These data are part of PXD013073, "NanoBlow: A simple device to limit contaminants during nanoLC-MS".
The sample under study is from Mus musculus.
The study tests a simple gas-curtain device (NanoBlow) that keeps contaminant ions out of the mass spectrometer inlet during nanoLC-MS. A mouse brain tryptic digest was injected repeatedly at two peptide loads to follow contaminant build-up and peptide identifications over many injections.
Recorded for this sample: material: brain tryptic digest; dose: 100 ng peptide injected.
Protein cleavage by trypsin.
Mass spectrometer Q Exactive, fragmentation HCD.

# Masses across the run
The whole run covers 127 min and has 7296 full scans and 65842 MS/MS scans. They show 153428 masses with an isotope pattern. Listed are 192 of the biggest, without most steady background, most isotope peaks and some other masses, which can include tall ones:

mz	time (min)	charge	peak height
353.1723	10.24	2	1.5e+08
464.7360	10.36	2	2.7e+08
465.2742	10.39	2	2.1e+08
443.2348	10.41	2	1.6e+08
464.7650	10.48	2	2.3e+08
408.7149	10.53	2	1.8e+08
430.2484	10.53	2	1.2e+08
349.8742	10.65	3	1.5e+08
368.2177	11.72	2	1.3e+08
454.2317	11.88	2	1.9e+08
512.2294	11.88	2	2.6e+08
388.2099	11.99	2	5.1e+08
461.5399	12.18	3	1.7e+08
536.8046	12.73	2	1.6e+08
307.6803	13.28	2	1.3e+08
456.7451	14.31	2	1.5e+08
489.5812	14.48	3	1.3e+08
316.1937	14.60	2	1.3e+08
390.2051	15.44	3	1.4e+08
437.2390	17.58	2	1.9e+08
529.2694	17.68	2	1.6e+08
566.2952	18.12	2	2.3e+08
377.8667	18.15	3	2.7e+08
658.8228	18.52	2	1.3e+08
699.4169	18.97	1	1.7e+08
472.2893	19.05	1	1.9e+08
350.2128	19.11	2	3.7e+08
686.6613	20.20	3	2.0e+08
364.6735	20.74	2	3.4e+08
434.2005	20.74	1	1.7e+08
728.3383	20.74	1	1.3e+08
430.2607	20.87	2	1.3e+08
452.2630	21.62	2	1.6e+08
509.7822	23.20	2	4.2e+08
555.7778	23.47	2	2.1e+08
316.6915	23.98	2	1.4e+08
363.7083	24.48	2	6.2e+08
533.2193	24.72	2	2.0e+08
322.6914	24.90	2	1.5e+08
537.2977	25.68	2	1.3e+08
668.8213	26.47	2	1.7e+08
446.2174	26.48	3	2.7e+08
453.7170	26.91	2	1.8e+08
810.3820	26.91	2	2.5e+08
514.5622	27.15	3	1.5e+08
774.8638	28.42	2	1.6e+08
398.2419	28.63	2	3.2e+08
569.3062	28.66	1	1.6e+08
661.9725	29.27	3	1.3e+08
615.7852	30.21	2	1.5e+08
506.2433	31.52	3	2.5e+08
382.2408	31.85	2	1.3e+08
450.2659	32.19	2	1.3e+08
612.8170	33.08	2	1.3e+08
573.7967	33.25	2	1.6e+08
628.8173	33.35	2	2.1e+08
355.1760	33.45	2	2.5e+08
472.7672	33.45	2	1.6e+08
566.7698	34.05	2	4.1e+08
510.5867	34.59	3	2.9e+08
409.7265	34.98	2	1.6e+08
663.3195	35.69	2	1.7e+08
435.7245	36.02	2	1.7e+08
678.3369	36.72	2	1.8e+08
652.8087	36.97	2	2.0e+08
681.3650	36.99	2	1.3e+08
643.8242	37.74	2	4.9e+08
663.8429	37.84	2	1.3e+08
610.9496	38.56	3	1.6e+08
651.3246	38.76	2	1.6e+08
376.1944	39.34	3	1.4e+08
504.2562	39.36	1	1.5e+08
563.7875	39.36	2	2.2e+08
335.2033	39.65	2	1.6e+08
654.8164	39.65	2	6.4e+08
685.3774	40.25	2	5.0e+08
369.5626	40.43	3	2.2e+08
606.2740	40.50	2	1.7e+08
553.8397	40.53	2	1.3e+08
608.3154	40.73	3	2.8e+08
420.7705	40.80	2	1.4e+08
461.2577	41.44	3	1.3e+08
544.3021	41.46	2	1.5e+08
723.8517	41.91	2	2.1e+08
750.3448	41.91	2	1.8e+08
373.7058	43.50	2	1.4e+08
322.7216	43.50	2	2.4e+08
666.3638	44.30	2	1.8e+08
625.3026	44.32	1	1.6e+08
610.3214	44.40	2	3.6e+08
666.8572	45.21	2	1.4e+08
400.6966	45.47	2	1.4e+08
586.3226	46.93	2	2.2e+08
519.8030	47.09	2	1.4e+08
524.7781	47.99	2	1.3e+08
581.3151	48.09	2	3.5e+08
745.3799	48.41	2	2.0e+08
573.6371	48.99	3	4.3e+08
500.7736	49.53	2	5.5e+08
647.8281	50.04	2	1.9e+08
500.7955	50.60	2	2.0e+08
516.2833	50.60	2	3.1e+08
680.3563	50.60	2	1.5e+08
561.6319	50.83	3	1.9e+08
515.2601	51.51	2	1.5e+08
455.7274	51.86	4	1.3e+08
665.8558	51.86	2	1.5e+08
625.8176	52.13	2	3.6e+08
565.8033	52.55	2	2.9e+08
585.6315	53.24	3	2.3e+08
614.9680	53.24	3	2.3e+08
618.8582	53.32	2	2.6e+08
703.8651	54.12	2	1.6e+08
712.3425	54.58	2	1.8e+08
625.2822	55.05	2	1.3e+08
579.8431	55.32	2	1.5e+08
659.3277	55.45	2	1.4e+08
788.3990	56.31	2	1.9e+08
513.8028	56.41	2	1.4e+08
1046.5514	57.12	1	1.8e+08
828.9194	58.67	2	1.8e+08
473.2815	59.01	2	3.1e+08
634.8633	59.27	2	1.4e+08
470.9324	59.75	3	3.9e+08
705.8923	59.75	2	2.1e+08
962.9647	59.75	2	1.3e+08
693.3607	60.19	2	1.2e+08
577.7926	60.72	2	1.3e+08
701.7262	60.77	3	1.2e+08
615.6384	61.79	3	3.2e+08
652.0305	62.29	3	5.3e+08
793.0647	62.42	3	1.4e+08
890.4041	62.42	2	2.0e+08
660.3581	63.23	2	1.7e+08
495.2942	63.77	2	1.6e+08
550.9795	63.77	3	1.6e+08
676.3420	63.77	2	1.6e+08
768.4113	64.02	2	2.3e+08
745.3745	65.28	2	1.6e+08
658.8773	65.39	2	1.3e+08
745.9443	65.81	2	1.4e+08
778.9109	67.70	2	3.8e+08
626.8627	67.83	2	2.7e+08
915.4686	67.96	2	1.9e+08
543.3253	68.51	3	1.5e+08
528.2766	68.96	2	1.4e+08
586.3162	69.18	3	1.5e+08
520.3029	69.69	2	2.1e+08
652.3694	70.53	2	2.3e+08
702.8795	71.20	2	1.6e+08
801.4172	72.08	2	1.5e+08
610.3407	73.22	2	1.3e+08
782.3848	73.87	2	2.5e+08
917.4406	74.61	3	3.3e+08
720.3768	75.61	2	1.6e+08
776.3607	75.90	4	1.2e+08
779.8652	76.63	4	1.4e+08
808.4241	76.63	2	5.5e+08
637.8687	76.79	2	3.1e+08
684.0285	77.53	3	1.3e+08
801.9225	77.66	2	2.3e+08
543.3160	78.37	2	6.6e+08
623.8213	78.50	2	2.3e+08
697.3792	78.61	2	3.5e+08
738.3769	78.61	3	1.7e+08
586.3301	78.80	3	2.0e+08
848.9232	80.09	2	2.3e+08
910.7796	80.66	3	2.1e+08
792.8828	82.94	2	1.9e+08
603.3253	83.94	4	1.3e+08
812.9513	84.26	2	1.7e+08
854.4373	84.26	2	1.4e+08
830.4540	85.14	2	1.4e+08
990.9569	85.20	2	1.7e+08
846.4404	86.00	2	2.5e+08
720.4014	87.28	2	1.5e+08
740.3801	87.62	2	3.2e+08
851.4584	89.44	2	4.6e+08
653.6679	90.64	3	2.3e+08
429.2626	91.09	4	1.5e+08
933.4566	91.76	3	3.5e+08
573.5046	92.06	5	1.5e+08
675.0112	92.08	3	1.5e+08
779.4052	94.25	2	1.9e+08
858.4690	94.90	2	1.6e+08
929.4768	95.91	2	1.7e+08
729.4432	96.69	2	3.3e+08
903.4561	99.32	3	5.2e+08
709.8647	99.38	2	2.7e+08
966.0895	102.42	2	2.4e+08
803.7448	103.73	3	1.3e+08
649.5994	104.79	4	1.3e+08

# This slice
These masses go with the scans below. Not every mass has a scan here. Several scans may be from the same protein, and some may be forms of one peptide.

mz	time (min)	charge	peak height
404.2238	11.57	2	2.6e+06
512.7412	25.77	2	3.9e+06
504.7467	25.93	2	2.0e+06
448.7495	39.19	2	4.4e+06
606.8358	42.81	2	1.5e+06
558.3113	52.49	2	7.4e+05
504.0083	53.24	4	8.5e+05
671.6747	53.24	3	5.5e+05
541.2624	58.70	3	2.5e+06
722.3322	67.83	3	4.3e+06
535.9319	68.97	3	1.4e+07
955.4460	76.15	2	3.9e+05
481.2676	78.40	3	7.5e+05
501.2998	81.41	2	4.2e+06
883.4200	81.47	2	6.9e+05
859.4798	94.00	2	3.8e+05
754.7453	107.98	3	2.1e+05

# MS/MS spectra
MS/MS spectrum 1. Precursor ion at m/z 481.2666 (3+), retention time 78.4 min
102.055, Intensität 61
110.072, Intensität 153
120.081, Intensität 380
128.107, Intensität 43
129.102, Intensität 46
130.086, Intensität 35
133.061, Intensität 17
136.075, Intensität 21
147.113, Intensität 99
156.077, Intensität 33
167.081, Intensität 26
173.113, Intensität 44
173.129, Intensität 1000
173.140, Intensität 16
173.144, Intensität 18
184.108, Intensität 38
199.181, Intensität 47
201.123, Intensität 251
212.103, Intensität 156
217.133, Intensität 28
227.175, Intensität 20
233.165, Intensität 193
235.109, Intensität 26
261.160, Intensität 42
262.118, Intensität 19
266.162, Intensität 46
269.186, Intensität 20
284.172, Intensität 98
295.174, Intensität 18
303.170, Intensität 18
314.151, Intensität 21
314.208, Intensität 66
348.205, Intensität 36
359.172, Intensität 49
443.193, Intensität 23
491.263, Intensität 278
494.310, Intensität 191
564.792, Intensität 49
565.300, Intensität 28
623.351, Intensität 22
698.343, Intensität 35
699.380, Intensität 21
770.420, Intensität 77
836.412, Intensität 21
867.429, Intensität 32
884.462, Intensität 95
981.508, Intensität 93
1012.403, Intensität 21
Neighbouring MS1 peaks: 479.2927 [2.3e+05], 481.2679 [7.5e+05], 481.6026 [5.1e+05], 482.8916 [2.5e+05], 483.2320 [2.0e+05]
What it could be:
* SLIFPNFEPLHK (prob. 99%)
Protein: FERM, ARHGEF and pleckstrin domain-containing protein 1 (Farp1, F8VPU2)
Peak assignments:
  173.13 a2+
  120.08 imm(F)
  491.26 y8++
  201.12 b2+
  233.17 int IF-CO
  494.31 y4+
  212.10 int PN
  110.07 imm(H)
  147.11 y1+
  284.17 y2+
  884.46 y7+
  981.51 y8+
  770.42 y6+
  314.21 b3+
  102.06 imm(E)
  564.79 y9++
  359.17 int FPN
  199.18 int LI-CO
  129.10 y1-H2O+
  266.16 y2-H2O+
  261.16 int IF
  184.11 int PN-CO
  348.21 int PLH
  130.09 y1-NH3+
  867.43 y7-NH3+
  623.35 y5+
  227.18 int LI
  262.12 int NF
  303.17 y5-H2O++

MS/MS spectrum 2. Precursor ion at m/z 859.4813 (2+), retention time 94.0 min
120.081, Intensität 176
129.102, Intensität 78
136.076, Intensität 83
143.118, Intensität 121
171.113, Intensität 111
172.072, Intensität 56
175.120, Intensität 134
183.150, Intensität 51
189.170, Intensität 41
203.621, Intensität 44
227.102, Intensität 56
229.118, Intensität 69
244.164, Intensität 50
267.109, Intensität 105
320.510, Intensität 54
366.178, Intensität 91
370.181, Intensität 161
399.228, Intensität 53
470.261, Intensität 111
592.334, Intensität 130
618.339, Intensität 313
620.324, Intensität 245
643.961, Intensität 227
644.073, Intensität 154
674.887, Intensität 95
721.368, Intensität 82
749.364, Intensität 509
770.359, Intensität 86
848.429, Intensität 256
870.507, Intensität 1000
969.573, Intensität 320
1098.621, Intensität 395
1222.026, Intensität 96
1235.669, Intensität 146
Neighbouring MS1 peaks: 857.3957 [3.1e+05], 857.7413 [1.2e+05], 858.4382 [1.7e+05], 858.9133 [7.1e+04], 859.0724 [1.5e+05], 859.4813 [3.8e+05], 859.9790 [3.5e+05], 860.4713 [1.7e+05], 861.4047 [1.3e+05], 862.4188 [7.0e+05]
What it could be:
* C[Pyro-carbamidomethyl]LLLHEVPTGEIVVR (prob. 40%)
* something unlisted (prob. 60%)
Protein: Intersectin-1 (Itsn1, Q9Z0R4), if the peptide is right
Peak assignments:
  870.51 y8+
  749.36 b6+
  1098.62 y10+
  969.57 y9+
  618.34 y11++
  848.43 b7+
  620.32 b5+
  370.18 b3+
  1235.67 y11+
  175.12 y1+
  267.11 int HE
  674.89 y12++
  366.18 int HEV
  721.37 a6+
  229.12 int EV

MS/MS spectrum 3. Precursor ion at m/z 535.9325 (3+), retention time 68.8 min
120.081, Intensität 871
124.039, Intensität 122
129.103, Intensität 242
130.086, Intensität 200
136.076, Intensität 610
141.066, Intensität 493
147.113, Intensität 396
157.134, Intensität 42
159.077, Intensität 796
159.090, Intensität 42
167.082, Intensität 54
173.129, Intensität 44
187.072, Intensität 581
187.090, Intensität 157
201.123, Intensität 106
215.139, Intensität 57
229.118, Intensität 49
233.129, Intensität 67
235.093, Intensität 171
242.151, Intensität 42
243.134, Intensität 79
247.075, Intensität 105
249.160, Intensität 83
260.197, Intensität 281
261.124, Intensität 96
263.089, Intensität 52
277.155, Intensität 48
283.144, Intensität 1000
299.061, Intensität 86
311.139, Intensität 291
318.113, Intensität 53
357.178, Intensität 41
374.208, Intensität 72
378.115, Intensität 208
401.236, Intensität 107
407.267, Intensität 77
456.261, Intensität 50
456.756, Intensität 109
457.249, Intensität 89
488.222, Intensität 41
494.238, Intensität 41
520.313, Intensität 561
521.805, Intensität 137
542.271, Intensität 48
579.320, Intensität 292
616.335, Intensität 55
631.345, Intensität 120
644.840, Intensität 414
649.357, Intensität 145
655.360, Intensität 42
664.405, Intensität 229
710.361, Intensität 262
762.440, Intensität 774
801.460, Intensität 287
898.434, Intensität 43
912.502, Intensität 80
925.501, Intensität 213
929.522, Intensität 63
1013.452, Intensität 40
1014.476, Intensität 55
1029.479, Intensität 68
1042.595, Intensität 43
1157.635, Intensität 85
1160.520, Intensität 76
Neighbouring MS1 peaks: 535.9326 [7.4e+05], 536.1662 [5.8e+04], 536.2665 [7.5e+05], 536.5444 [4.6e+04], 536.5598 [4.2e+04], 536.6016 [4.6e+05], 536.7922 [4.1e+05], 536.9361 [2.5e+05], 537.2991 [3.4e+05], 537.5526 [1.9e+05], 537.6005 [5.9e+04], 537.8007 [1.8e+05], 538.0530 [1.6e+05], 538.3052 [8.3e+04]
What it could be:
* GEMMDLQHGSLFLK (prob. 99%)
Protein: L-lactate dehydrogenase A chain (Ldha, P06151)
Peak assignments:
  120.08 imm(F)
  159.08 a2+
  187.07 b2+
  644.84 y11++
  147.11 y1+
  579.32 y10++
  801.46 y7+
  260.20 y2+
  710.36 y12++
  129.10 y1-H2O+
  664.41 y6+
  378.12 int MMD
  130.09 y1-NH3+
  235.09 int MM-CO
  521.81 y9++
  456.76 y8-NH3++
  401.24 y7++
  201.12 int SL
  247.08 int MD
  1157.64 y10+
  912.50 y8-NH3+
  407.27 y3+
  929.52 y8+
  318.11 b3+
  263.09 int MM
  456.26 y8-H2O++
  229.12 int DL
  173.13 int SL-CO
  242.15 int LQ
  494.24 int DLQH
  357.18 int DLQ
  488.22 int MDLQ

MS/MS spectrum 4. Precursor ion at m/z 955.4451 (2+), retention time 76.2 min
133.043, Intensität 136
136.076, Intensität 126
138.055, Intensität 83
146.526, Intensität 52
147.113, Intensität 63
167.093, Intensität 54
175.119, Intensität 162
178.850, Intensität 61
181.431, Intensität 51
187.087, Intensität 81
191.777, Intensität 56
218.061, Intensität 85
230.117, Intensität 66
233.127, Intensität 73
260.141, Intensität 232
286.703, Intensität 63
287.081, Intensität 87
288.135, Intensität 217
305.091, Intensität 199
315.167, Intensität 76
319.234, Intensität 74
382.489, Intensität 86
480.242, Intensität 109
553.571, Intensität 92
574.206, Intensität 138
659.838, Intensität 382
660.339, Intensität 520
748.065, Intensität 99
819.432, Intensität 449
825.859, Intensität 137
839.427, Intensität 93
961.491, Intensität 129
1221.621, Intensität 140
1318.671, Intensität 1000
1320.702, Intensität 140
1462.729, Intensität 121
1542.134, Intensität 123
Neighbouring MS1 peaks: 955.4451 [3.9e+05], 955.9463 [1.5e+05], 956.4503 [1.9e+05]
What it could be:
* TWC[Carbamidomethyl]GSPPYAAPELFEGK (prob. 99%)
Protein: Serine/threonine-protein kinase SIK3 (Sik3, Q6P4S6)
Peak assignments:
  1318.67 y12+
  660.34 y12++ iso1
  819.43 y7+
  659.84 y12++
  260.14 a2+
  288.14 b2+
  305.09 int C[Carbamidomethyl]GS
  1221.62 y11+
  574.21 b5-H2O+
  133.04 imm(C(cam))
  961.49 y9+
  136.08 imm(Y)
  1462.73 y14+
  480.24 y4+
  287.08 int C[Carbamidomethyl]GS-H2O
  218.06 int C[Carbamidomethyl]G
  315.17 y3-H2O+
  147.11 y1+

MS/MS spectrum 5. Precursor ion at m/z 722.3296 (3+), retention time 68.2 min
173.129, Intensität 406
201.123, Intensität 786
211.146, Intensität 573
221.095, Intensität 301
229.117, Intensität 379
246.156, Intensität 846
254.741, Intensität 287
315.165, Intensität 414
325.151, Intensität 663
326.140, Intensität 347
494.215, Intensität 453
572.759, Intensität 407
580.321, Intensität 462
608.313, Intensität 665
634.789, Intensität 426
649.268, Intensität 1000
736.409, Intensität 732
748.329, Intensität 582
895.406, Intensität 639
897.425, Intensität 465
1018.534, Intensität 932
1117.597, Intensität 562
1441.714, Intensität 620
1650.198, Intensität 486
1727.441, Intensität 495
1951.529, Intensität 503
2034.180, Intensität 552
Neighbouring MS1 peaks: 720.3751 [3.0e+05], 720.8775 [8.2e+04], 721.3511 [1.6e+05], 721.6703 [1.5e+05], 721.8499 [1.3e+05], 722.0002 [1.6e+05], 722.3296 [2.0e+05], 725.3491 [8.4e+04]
What it could be: no peptide assigned

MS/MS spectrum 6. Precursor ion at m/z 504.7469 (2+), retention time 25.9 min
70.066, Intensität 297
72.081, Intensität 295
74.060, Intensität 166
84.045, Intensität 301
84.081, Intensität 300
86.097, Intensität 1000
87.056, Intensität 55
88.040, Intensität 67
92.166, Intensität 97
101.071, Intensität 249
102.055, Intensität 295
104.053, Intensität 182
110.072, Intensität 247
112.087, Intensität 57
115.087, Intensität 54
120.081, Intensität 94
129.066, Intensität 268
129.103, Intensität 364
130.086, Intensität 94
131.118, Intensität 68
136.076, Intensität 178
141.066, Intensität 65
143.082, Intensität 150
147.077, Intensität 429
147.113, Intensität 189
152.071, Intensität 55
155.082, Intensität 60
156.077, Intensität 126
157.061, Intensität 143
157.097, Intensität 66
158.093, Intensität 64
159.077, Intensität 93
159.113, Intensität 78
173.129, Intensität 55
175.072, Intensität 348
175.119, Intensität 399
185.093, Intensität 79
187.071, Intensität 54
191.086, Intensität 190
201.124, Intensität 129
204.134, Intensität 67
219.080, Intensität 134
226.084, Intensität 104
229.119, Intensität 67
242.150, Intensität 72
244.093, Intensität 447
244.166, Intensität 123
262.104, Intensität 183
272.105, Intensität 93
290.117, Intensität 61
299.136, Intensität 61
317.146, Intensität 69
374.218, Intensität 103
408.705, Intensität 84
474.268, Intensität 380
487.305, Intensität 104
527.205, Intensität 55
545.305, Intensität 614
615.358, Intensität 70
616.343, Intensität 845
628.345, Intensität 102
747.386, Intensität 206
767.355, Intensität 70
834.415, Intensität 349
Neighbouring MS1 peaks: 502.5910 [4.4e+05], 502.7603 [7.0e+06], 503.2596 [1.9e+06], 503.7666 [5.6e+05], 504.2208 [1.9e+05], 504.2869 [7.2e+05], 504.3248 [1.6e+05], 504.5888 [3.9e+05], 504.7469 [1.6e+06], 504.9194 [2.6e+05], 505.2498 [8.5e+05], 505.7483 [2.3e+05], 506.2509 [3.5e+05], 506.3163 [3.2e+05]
What it could be:
* SSSMAAGLER (prob. 99%)
Protein: BAR/IMD domain-containing adapter protein 2 (Baiap2, Q8BKX1)
Peak assignments:
  86.10 imm(L/I)
  616.34 y6+
  545.31 y5+
  244.09 b3-H2O+
  147.08 a2+
  175.12 y1+
  474.27 y4+
  834.42 y8+
  175.07 b2+
  84.05 imm(E-H2O)
  102.06 imm(E)
  129.07 int AG
  101.07 int AG-CO
  747.39 y7+
  191.09 int SM-CO
  262.10 b3+
  104.05 imm(M)
  143.08 int AA
  157.06 b2-H2O+
  219.08 int SM
  272.11 int SMA-H2O
  408.71 y8-H2O++
  242.15 int AGL
  158.09 y1-NH3+
  290.12 int SMA
  112.09 imm(R-NH3)
  115.09 int AA-CO

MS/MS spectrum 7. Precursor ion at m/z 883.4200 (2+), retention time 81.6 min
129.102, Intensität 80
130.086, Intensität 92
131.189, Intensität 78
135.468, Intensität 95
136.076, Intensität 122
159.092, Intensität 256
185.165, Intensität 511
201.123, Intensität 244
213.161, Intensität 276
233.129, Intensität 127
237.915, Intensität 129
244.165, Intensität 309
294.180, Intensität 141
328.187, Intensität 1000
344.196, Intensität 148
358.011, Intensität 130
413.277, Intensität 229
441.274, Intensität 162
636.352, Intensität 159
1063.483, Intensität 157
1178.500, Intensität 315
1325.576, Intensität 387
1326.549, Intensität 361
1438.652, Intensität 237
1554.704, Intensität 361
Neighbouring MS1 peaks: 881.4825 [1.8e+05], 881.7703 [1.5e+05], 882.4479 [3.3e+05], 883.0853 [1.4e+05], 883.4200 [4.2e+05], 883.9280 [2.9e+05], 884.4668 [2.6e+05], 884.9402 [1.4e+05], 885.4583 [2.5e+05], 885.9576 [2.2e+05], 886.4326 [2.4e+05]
What it could be:
* VIDIFDTD[Dehydrated]GNGEVDFK (prob. 15%)
* VIDIFDTDGNGEVD[Dehydrated]FK (prob. 15%)
* VIDIFDT[Dehydrated]DGNGEVDFK (prob. 5%)
* something unlisted (prob. 65%)
Protein: Calcineurin subunit B type 1 (Ppp3r1, Q63810), if the peptide is right
Peak assignments for the first candidate:
  328.19 b3+
  185.17 a2+
  1325.58 y12+
  1178.50 y11+
  213.16 b2+
  1438.65 y13+
  413.28 a4+
  441.27 b4+
  1063.48 y10+
  294.18 y2+
  130.09 y1-NH3+
  129.10 y1-H2O+

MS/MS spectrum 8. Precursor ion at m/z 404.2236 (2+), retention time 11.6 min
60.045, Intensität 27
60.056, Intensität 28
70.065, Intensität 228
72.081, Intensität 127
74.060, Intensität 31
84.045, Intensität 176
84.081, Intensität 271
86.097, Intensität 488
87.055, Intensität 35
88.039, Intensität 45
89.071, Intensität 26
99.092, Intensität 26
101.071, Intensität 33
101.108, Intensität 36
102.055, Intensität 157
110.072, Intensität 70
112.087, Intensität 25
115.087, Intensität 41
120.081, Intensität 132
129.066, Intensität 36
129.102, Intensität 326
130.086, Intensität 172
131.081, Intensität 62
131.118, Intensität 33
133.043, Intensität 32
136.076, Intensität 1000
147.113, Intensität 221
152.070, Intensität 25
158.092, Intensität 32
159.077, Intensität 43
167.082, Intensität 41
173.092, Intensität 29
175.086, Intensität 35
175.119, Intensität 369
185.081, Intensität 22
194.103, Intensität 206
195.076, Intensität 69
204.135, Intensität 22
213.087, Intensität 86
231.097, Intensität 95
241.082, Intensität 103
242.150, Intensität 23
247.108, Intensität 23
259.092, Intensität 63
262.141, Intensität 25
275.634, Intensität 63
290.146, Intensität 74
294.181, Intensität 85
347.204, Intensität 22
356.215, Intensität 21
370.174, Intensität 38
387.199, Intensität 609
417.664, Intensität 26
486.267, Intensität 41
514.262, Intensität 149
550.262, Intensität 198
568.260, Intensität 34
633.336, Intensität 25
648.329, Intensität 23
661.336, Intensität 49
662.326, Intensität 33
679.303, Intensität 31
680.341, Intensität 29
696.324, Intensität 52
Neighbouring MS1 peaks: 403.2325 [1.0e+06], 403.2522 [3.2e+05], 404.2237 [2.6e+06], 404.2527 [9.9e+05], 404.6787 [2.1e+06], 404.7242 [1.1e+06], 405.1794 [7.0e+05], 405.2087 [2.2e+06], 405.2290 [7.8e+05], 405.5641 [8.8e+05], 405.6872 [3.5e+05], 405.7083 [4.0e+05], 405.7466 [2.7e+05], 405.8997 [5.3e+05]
What it could be: no reliable match

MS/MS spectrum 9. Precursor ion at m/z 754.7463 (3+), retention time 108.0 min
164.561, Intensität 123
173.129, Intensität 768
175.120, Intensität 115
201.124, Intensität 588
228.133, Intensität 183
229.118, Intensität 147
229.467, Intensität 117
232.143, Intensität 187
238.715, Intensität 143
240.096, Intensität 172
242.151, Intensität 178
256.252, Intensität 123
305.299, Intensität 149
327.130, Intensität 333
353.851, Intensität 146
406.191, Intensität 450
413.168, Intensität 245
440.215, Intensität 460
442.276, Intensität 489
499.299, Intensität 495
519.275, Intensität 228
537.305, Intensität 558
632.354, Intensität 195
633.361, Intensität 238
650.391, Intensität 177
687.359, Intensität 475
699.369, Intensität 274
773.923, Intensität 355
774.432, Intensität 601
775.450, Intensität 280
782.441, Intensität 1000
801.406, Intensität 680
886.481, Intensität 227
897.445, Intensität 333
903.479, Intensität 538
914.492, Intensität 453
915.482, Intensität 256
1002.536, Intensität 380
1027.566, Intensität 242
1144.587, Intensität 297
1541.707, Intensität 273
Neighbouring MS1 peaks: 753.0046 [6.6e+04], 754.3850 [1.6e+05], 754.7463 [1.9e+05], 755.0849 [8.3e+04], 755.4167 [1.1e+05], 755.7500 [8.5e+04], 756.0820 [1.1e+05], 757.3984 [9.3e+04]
What it could be:
* EQSLLQPPTLQLLNGMGPLGR (prob. 90%)
Protein: Serine/threonine-protein kinase SIK3 (Sik3, Q6P4S6)
Peak assignments:
  782.44 y15++
  173.13 int SL-CO
  801.41 y8+
  201.12 int SL
  537.31 int PPTLQ
  499.30 y5+
  442.28 y4+
  687.36 y7+
  440.22 b4-H2O+
  914.49 y9+
  773.92 y15-NH3++
  327.13 b3-H2O+
  699.37 b6+
  1027.57 y10+
  232.14 y2+
  228.13 int LN
  242.15 int LQ
  650.39 int PPTLQL
  240.10 b2-H2O+
  175.12 y1+

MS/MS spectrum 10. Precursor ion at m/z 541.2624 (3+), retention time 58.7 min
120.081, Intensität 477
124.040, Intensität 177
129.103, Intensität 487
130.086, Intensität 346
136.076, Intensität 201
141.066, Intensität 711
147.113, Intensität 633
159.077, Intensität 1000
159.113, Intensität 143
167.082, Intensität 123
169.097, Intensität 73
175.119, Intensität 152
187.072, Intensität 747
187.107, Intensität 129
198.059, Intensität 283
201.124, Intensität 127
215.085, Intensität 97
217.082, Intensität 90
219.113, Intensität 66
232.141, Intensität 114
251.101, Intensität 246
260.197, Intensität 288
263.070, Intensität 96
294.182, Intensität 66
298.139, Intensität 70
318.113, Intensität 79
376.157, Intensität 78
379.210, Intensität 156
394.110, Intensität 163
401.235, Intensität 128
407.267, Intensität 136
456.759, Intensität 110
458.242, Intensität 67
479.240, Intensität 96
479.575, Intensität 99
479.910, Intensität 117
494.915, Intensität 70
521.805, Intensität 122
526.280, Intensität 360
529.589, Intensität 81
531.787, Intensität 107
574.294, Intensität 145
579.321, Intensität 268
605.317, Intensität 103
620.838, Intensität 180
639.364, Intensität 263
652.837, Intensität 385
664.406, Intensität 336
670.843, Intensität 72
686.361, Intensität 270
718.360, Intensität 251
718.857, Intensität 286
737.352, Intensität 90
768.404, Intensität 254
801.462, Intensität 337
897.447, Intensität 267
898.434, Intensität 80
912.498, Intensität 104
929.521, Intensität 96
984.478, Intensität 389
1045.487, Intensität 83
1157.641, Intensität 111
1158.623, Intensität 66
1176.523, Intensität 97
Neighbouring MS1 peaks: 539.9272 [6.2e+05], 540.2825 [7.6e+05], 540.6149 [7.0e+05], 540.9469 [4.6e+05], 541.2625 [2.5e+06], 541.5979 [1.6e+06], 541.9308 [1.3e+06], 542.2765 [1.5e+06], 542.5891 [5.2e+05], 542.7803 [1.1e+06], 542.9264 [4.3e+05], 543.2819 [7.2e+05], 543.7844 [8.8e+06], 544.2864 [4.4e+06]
Relative to scan 3, this peptide measures about 15.99 Da heavier. Shared peaks include that scan's y3+, y6+, y7+, y7++, y8+, y9++, y10+ and y10++. Moved by the same mass, divided by the ion's charge: that scan's y11++ to 652.84, y12++ to 718.36.
What it could be:
* GEMM[Oxidation]DLQHGSLFLK (prob. 99%)
Protein: L-lactate dehydrogenase A chain (Ldha, P06151)
Peak assignments:
  159.08 a2+
  187.07 b2+
  147.11 y1+
  129.10 y1-H2O+
  120.08 imm(F)
  652.84 y11++
  130.09 y1-NH3+
  801.46 y7+
  664.41 y6+
  260.20 y2+
  718.86 y12++ iso1
  686.36 y12-CH4SO++
  579.32 y10++
  718.36 y12++
  620.84 y11-CH4SO++
  394.11 int MM[Oxidation]D
  379.21 int LQH
  407.27 y3+
  401.24 y7++
  201.12 int SL
  521.81 y9++
  479.91 y12+++ iso2
  1157.64 y10+
  912.50 y8-NH3+
  479.58 y12+++ iso1
  929.52 y8+
  263.07 int M[Oxidation]D
  479.24 y12+++
  318.11 b3+
  376.16 int M[Oxidation]DL

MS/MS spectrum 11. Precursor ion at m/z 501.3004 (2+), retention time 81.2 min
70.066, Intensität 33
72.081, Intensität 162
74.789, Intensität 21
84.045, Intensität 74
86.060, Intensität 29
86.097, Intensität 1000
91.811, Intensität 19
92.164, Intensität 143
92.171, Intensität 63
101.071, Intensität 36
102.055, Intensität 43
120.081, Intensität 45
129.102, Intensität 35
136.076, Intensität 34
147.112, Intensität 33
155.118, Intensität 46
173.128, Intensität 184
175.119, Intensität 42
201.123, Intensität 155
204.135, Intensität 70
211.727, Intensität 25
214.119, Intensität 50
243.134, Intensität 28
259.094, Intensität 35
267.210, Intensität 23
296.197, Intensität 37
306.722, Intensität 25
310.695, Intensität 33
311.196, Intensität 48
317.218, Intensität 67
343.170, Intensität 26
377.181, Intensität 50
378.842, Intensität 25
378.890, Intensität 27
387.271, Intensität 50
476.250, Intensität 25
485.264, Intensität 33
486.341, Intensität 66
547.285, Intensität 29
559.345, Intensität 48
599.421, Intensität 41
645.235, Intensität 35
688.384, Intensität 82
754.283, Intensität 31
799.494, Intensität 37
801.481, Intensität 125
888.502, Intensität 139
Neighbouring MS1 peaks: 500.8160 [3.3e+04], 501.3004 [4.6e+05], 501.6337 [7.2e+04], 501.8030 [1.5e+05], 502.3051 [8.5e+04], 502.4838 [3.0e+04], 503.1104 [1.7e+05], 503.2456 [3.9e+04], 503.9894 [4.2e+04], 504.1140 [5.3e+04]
What it could be:
* LSLEELLGK (prob. 99%)
Protein: Inactive dipeptidyl peptidase 10 (Dpp10, Q6NXK7)
Peak assignments:
  86.10 imm(L/I)
  173.13 a2+
  201.12 b2+
  888.50 y8+
  801.48 y7+
  688.38 y6+
  84.05 imm(E-H2O)
  204.14 y2+
  317.22 y3+
  559.35 y5+
  102.06 imm(E)
  296.20 b3-H2O+
  259.09 int EE
  129.10 y1-H2O+
  485.26 int LEEL
  147.11 y1+
  243.13 int LE

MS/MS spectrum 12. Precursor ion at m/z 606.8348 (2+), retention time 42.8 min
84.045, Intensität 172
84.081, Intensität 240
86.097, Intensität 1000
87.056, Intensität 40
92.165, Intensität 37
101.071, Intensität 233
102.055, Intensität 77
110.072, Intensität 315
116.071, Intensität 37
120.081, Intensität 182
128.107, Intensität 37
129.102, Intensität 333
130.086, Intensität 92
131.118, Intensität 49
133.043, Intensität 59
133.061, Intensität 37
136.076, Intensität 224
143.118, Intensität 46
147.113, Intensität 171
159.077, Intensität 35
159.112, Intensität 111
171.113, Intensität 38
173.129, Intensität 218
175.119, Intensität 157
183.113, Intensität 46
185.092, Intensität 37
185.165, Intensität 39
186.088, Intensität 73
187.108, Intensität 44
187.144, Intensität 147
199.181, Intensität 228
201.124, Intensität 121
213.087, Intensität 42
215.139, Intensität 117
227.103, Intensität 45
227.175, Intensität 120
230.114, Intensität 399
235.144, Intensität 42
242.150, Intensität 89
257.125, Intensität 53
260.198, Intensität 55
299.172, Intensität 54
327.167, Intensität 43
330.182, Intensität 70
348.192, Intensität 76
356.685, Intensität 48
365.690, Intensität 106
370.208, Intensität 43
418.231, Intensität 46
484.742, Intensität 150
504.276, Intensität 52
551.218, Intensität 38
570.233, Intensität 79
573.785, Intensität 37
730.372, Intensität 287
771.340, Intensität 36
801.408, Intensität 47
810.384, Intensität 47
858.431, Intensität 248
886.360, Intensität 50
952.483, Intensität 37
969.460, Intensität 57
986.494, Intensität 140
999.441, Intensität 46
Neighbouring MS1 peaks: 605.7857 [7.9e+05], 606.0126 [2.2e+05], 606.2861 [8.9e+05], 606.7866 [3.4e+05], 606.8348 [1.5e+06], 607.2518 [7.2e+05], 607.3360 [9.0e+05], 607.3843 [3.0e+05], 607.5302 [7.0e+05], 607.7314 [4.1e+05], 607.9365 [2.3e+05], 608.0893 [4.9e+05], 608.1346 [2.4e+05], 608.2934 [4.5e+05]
What it could be:
* ILQGAPETLDR (prob. 99%)
Protein: Exopolyphosphatase PRUNE1 (Prune1, Q8BIW1)
Peak assignments:
  86.10 imm(L/I)
  730.37 y6+
  858.43 y8+
  101.07 imm(Q)
  199.18 a2+
  84.05 imm(E-H2O)
  175.12 y1+
  484.74 y9-H2O++
  986.49 y9+
  227.18 b2+
  365.69 y6++
  102.06 imm(E)
  969.46 y9-NH3+
  299.17 int LQG
  257.13 int QGA
  504.28 y4+
  356.69 y6-H2O++
  801.41 y7+
  370.21 int LQGA

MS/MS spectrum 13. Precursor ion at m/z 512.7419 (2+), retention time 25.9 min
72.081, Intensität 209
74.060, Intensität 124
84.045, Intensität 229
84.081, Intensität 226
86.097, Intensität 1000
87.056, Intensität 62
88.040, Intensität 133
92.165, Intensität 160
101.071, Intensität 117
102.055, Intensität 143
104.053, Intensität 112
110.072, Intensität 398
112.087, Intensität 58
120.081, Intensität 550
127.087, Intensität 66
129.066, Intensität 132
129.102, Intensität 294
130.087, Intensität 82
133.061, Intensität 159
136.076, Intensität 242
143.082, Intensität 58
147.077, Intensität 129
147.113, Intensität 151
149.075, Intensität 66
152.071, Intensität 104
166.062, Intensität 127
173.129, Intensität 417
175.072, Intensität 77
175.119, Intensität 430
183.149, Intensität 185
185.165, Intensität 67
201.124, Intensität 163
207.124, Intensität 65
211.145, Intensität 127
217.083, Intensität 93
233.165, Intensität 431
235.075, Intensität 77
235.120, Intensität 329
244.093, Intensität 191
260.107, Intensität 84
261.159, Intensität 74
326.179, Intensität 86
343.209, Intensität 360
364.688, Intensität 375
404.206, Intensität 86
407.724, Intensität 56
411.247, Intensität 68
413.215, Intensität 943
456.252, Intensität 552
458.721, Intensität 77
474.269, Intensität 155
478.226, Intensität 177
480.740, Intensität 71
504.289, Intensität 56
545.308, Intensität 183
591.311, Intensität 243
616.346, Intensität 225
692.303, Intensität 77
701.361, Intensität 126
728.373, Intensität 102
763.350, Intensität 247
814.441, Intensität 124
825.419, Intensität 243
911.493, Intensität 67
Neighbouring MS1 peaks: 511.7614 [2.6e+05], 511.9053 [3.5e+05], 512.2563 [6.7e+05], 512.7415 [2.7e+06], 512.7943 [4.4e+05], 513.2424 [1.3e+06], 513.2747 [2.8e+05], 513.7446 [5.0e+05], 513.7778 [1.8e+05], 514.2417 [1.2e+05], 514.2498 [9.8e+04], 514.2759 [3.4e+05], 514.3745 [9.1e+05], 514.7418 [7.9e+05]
Relative to scan 6, the neutral mass is about 15.99 Da heavier. The peaks in common include that scan's b2+, y1+, y4+, y5+ and y6+.
What it could be:
* SSSM[Oxidation]AAGLER (prob. 99%)
Protein: BAR/IMD domain-containing adapter protein 2 (Baiap2, Q8BKX1)
Peak assignments:
  86.10 imm(L/I)
  456.25 y4-H2O+
  175.12 y1+
  84.05 imm(E-H2O)
  616.35 y6+
  244.09 b3-H2O+
  545.31 y5+
  474.27 y4+
  102.06 imm(E)
  147.08 a2+
  104.05 imm(M)
  175.07 b2+
  480.74 parent-CH4SO++
  112.09 imm(R-NH3)

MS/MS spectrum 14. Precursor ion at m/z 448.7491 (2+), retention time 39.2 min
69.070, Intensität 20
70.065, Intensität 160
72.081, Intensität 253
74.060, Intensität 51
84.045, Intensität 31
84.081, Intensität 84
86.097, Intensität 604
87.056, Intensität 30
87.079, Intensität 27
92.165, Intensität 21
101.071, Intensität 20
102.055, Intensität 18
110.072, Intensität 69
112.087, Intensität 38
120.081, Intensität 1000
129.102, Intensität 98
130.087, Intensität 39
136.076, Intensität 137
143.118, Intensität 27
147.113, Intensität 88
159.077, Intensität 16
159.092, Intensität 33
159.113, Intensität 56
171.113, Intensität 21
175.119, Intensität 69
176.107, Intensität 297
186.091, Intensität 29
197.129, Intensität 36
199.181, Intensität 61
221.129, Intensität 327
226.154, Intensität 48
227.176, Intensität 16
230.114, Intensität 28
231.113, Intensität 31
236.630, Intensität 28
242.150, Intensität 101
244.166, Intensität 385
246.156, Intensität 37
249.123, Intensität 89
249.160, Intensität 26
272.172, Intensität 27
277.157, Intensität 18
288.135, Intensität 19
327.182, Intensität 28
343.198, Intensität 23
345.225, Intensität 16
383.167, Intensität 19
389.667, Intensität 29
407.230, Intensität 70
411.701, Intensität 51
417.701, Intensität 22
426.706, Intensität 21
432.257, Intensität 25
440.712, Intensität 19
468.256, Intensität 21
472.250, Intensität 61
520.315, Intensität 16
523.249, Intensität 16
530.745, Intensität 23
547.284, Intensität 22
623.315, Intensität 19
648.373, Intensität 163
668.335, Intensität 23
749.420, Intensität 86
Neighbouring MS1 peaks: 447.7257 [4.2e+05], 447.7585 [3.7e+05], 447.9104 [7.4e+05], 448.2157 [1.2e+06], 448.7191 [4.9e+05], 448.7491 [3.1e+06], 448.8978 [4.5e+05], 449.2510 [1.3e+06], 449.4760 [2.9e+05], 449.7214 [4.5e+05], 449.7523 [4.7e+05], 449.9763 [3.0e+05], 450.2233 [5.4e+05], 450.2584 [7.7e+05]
What it could be:
* FTGALYPK (prob. 99%)
Protein: Inactive dipeptidyl peptidase 10 (Dpp10, Q6NXK7)
Peak assignments:
  120.08 imm(F)
  86.10 imm(L/I)
  244.17 y2+
  221.13 a2+
  648.37 y6+
  70.07 imm(P)
  136.08 imm(Y)
  242.15 int GAL
  129.10 y1-H2O+
  249.12 b2+
  147.11 y1+
  749.42 y7+
  84.08 imm(K-NH3)
  407.23 y3+
  74.06 imm(T)
  226.15 y2-H2O+
  130.09 y1-NH3+
  231.11 b2-H2O+
  230.11 int TGA
  249.16 int LY-CO
  343.20 int TGAL
  288.14 b3-H2O+
  277.16 int LY
  520.32 y4+
  159.08 int TG

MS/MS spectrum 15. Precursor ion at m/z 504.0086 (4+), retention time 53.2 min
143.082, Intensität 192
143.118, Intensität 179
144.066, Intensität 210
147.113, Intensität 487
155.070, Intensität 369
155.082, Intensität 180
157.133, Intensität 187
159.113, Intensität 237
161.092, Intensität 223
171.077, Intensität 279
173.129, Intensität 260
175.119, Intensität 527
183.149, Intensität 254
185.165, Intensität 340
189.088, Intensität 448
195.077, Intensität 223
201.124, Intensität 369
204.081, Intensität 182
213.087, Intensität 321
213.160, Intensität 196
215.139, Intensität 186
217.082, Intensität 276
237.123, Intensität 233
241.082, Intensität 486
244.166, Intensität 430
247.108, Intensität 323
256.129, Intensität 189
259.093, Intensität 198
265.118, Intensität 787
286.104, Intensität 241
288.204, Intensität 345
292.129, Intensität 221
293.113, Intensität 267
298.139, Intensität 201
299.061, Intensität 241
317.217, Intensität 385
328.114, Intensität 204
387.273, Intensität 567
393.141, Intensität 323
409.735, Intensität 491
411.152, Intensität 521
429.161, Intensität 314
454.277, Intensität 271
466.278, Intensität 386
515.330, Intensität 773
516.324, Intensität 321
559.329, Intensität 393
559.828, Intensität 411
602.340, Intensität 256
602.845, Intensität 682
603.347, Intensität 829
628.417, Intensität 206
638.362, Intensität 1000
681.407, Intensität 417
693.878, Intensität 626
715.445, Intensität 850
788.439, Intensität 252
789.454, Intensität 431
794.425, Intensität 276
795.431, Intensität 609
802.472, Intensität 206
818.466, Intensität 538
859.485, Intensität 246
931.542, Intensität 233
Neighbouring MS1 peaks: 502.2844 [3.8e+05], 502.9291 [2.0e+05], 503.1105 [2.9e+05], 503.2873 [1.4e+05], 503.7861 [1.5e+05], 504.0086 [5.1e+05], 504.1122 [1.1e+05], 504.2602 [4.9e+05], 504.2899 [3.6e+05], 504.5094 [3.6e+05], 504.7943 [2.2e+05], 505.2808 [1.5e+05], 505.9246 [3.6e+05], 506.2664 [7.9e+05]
What it could be:
* EESTYQASSVLHNIHGLK (prob. 99%)
Protein: Inactive dipeptidyl peptidase 10 (Dpp10, Q6NXK7)
Peak assignments:
  638.36 y12++
  603.35 y11++ iso1
  602.85 y11++
  693.88 y13-NH3++
  818.47 y7+
  409.74 y7++
  147.11 y1+
  241.08 b2-H2O+
  681.41 y6+
  559.83 y10++ iso1
  559.33 y10++
  466.28 y8++
  317.22 y3+
  429.16 b4-H2O+
  454.28 y4+
  159.11 y3++
  931.54 y8+
  328.11 b3-H2O+
  259.09 b2+

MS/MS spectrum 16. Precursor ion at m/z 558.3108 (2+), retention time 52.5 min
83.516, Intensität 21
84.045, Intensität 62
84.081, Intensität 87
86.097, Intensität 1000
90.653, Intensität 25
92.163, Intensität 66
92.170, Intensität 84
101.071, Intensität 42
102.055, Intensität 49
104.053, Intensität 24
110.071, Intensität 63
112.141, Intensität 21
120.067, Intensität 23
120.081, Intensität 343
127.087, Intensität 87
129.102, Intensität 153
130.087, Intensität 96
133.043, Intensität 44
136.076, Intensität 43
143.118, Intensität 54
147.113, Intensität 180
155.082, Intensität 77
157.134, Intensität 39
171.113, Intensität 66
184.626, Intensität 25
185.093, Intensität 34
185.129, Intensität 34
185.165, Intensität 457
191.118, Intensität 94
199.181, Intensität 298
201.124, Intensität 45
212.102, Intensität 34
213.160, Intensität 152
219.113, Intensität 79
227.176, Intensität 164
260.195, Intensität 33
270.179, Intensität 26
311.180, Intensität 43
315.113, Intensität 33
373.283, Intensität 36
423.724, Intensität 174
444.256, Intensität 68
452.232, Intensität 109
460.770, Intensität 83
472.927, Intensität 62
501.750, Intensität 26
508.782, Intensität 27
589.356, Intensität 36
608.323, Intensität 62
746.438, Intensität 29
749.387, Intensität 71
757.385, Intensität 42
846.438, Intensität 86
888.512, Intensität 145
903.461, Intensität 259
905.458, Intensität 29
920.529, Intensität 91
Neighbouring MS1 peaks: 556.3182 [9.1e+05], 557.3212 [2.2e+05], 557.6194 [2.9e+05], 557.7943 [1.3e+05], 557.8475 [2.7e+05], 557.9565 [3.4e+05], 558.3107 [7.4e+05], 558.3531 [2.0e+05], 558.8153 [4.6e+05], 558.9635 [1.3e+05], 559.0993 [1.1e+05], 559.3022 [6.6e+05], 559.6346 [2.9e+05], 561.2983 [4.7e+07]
What it could be:
* VLGPC[Carbamidomethyl]SEILK (prob. 99%)
Protein: cAMP-dependent protein kinase type I-beta regulatory subunit (Prkar1b, P12849)
Peak assignments:
  86.10 imm(L/I)
  185.17 a2+
  199.18 int IL-CO
  903.46 y8+
  147.11 y1+
  423.72 y7++
  227.18 int IL
  129.10 y1-H2O+
  213.16 b2+
  452.23 y8++
  130.09 y1-NH3+
  84.08 imm(K-NH3)
  127.09 int GP-CO
  846.44 y7+
  155.08 int GP
  749.39 y6+
  171.11 int LG
  84.05 imm(E-H2O)
  143.12 int LG-CO
  102.06 imm(E)
  133.04 imm(C(cam))
  589.36 y5+
  373.28 y3+
  315.11 int GPC[Carbamidomethyl]
  260.20 y2+
  508.78 y9++
  270.18 b3+

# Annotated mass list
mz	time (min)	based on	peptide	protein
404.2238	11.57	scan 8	unassigned	-
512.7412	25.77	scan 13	SSSM[Oxidation]AAGLER	Baiap2
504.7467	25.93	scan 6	SSSMAAGLER	Baiap2
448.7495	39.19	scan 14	FTGALYPK	Dpp10
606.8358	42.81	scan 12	ILQGAPETLDR	Prune1
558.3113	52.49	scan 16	VLGPC[Carbamidomethyl]SEILK	Prkar1b
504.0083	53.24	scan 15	EESTYQASSVLHNIHGLK	Dpp10
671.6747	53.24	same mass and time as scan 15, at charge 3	EESTYQASSVLHNIHGLK	Dpp10
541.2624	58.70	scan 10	GEMM[Oxidation]DLQHGSLFLK	Ldha
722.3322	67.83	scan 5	unassigned	-
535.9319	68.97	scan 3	GEMMDLQHGSLFLK	Ldha
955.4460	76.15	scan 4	TWC[Carbamidomethyl]GSPPYAAPELFEGK	Sik3
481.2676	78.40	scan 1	SLIFPNFEPLHK	Farp1
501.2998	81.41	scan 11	LSLEELLGK	Dpp10
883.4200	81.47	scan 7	VIDIFDTD[Dehydrated]GNGEVDFK (only a guess)	Ppp3r1, if the peptide is right
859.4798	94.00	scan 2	C[Pyro-carbamidomethyl]LLLHEVPTGEIVVR (only a guess)	Itsn1, if the peptide is right
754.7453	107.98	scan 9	EQSLLQPPTLQLLNGMGPLGR	Sik3

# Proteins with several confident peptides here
- Scans 4 and 9: 2 peptides of Serine/threonine-protein kinase SIK3 (Sik3, Q6P4S6). These scans cover residues 221-237 and 528-548 of its 1369 residues.
- Scans 11, 14 and 15: 3 peptides of Inactive dipeptidyl peptidase 10 (Dpp10, Q6NXK7). These scans cover residues 70-78, 270-277 and 699-716 of its 797 residues.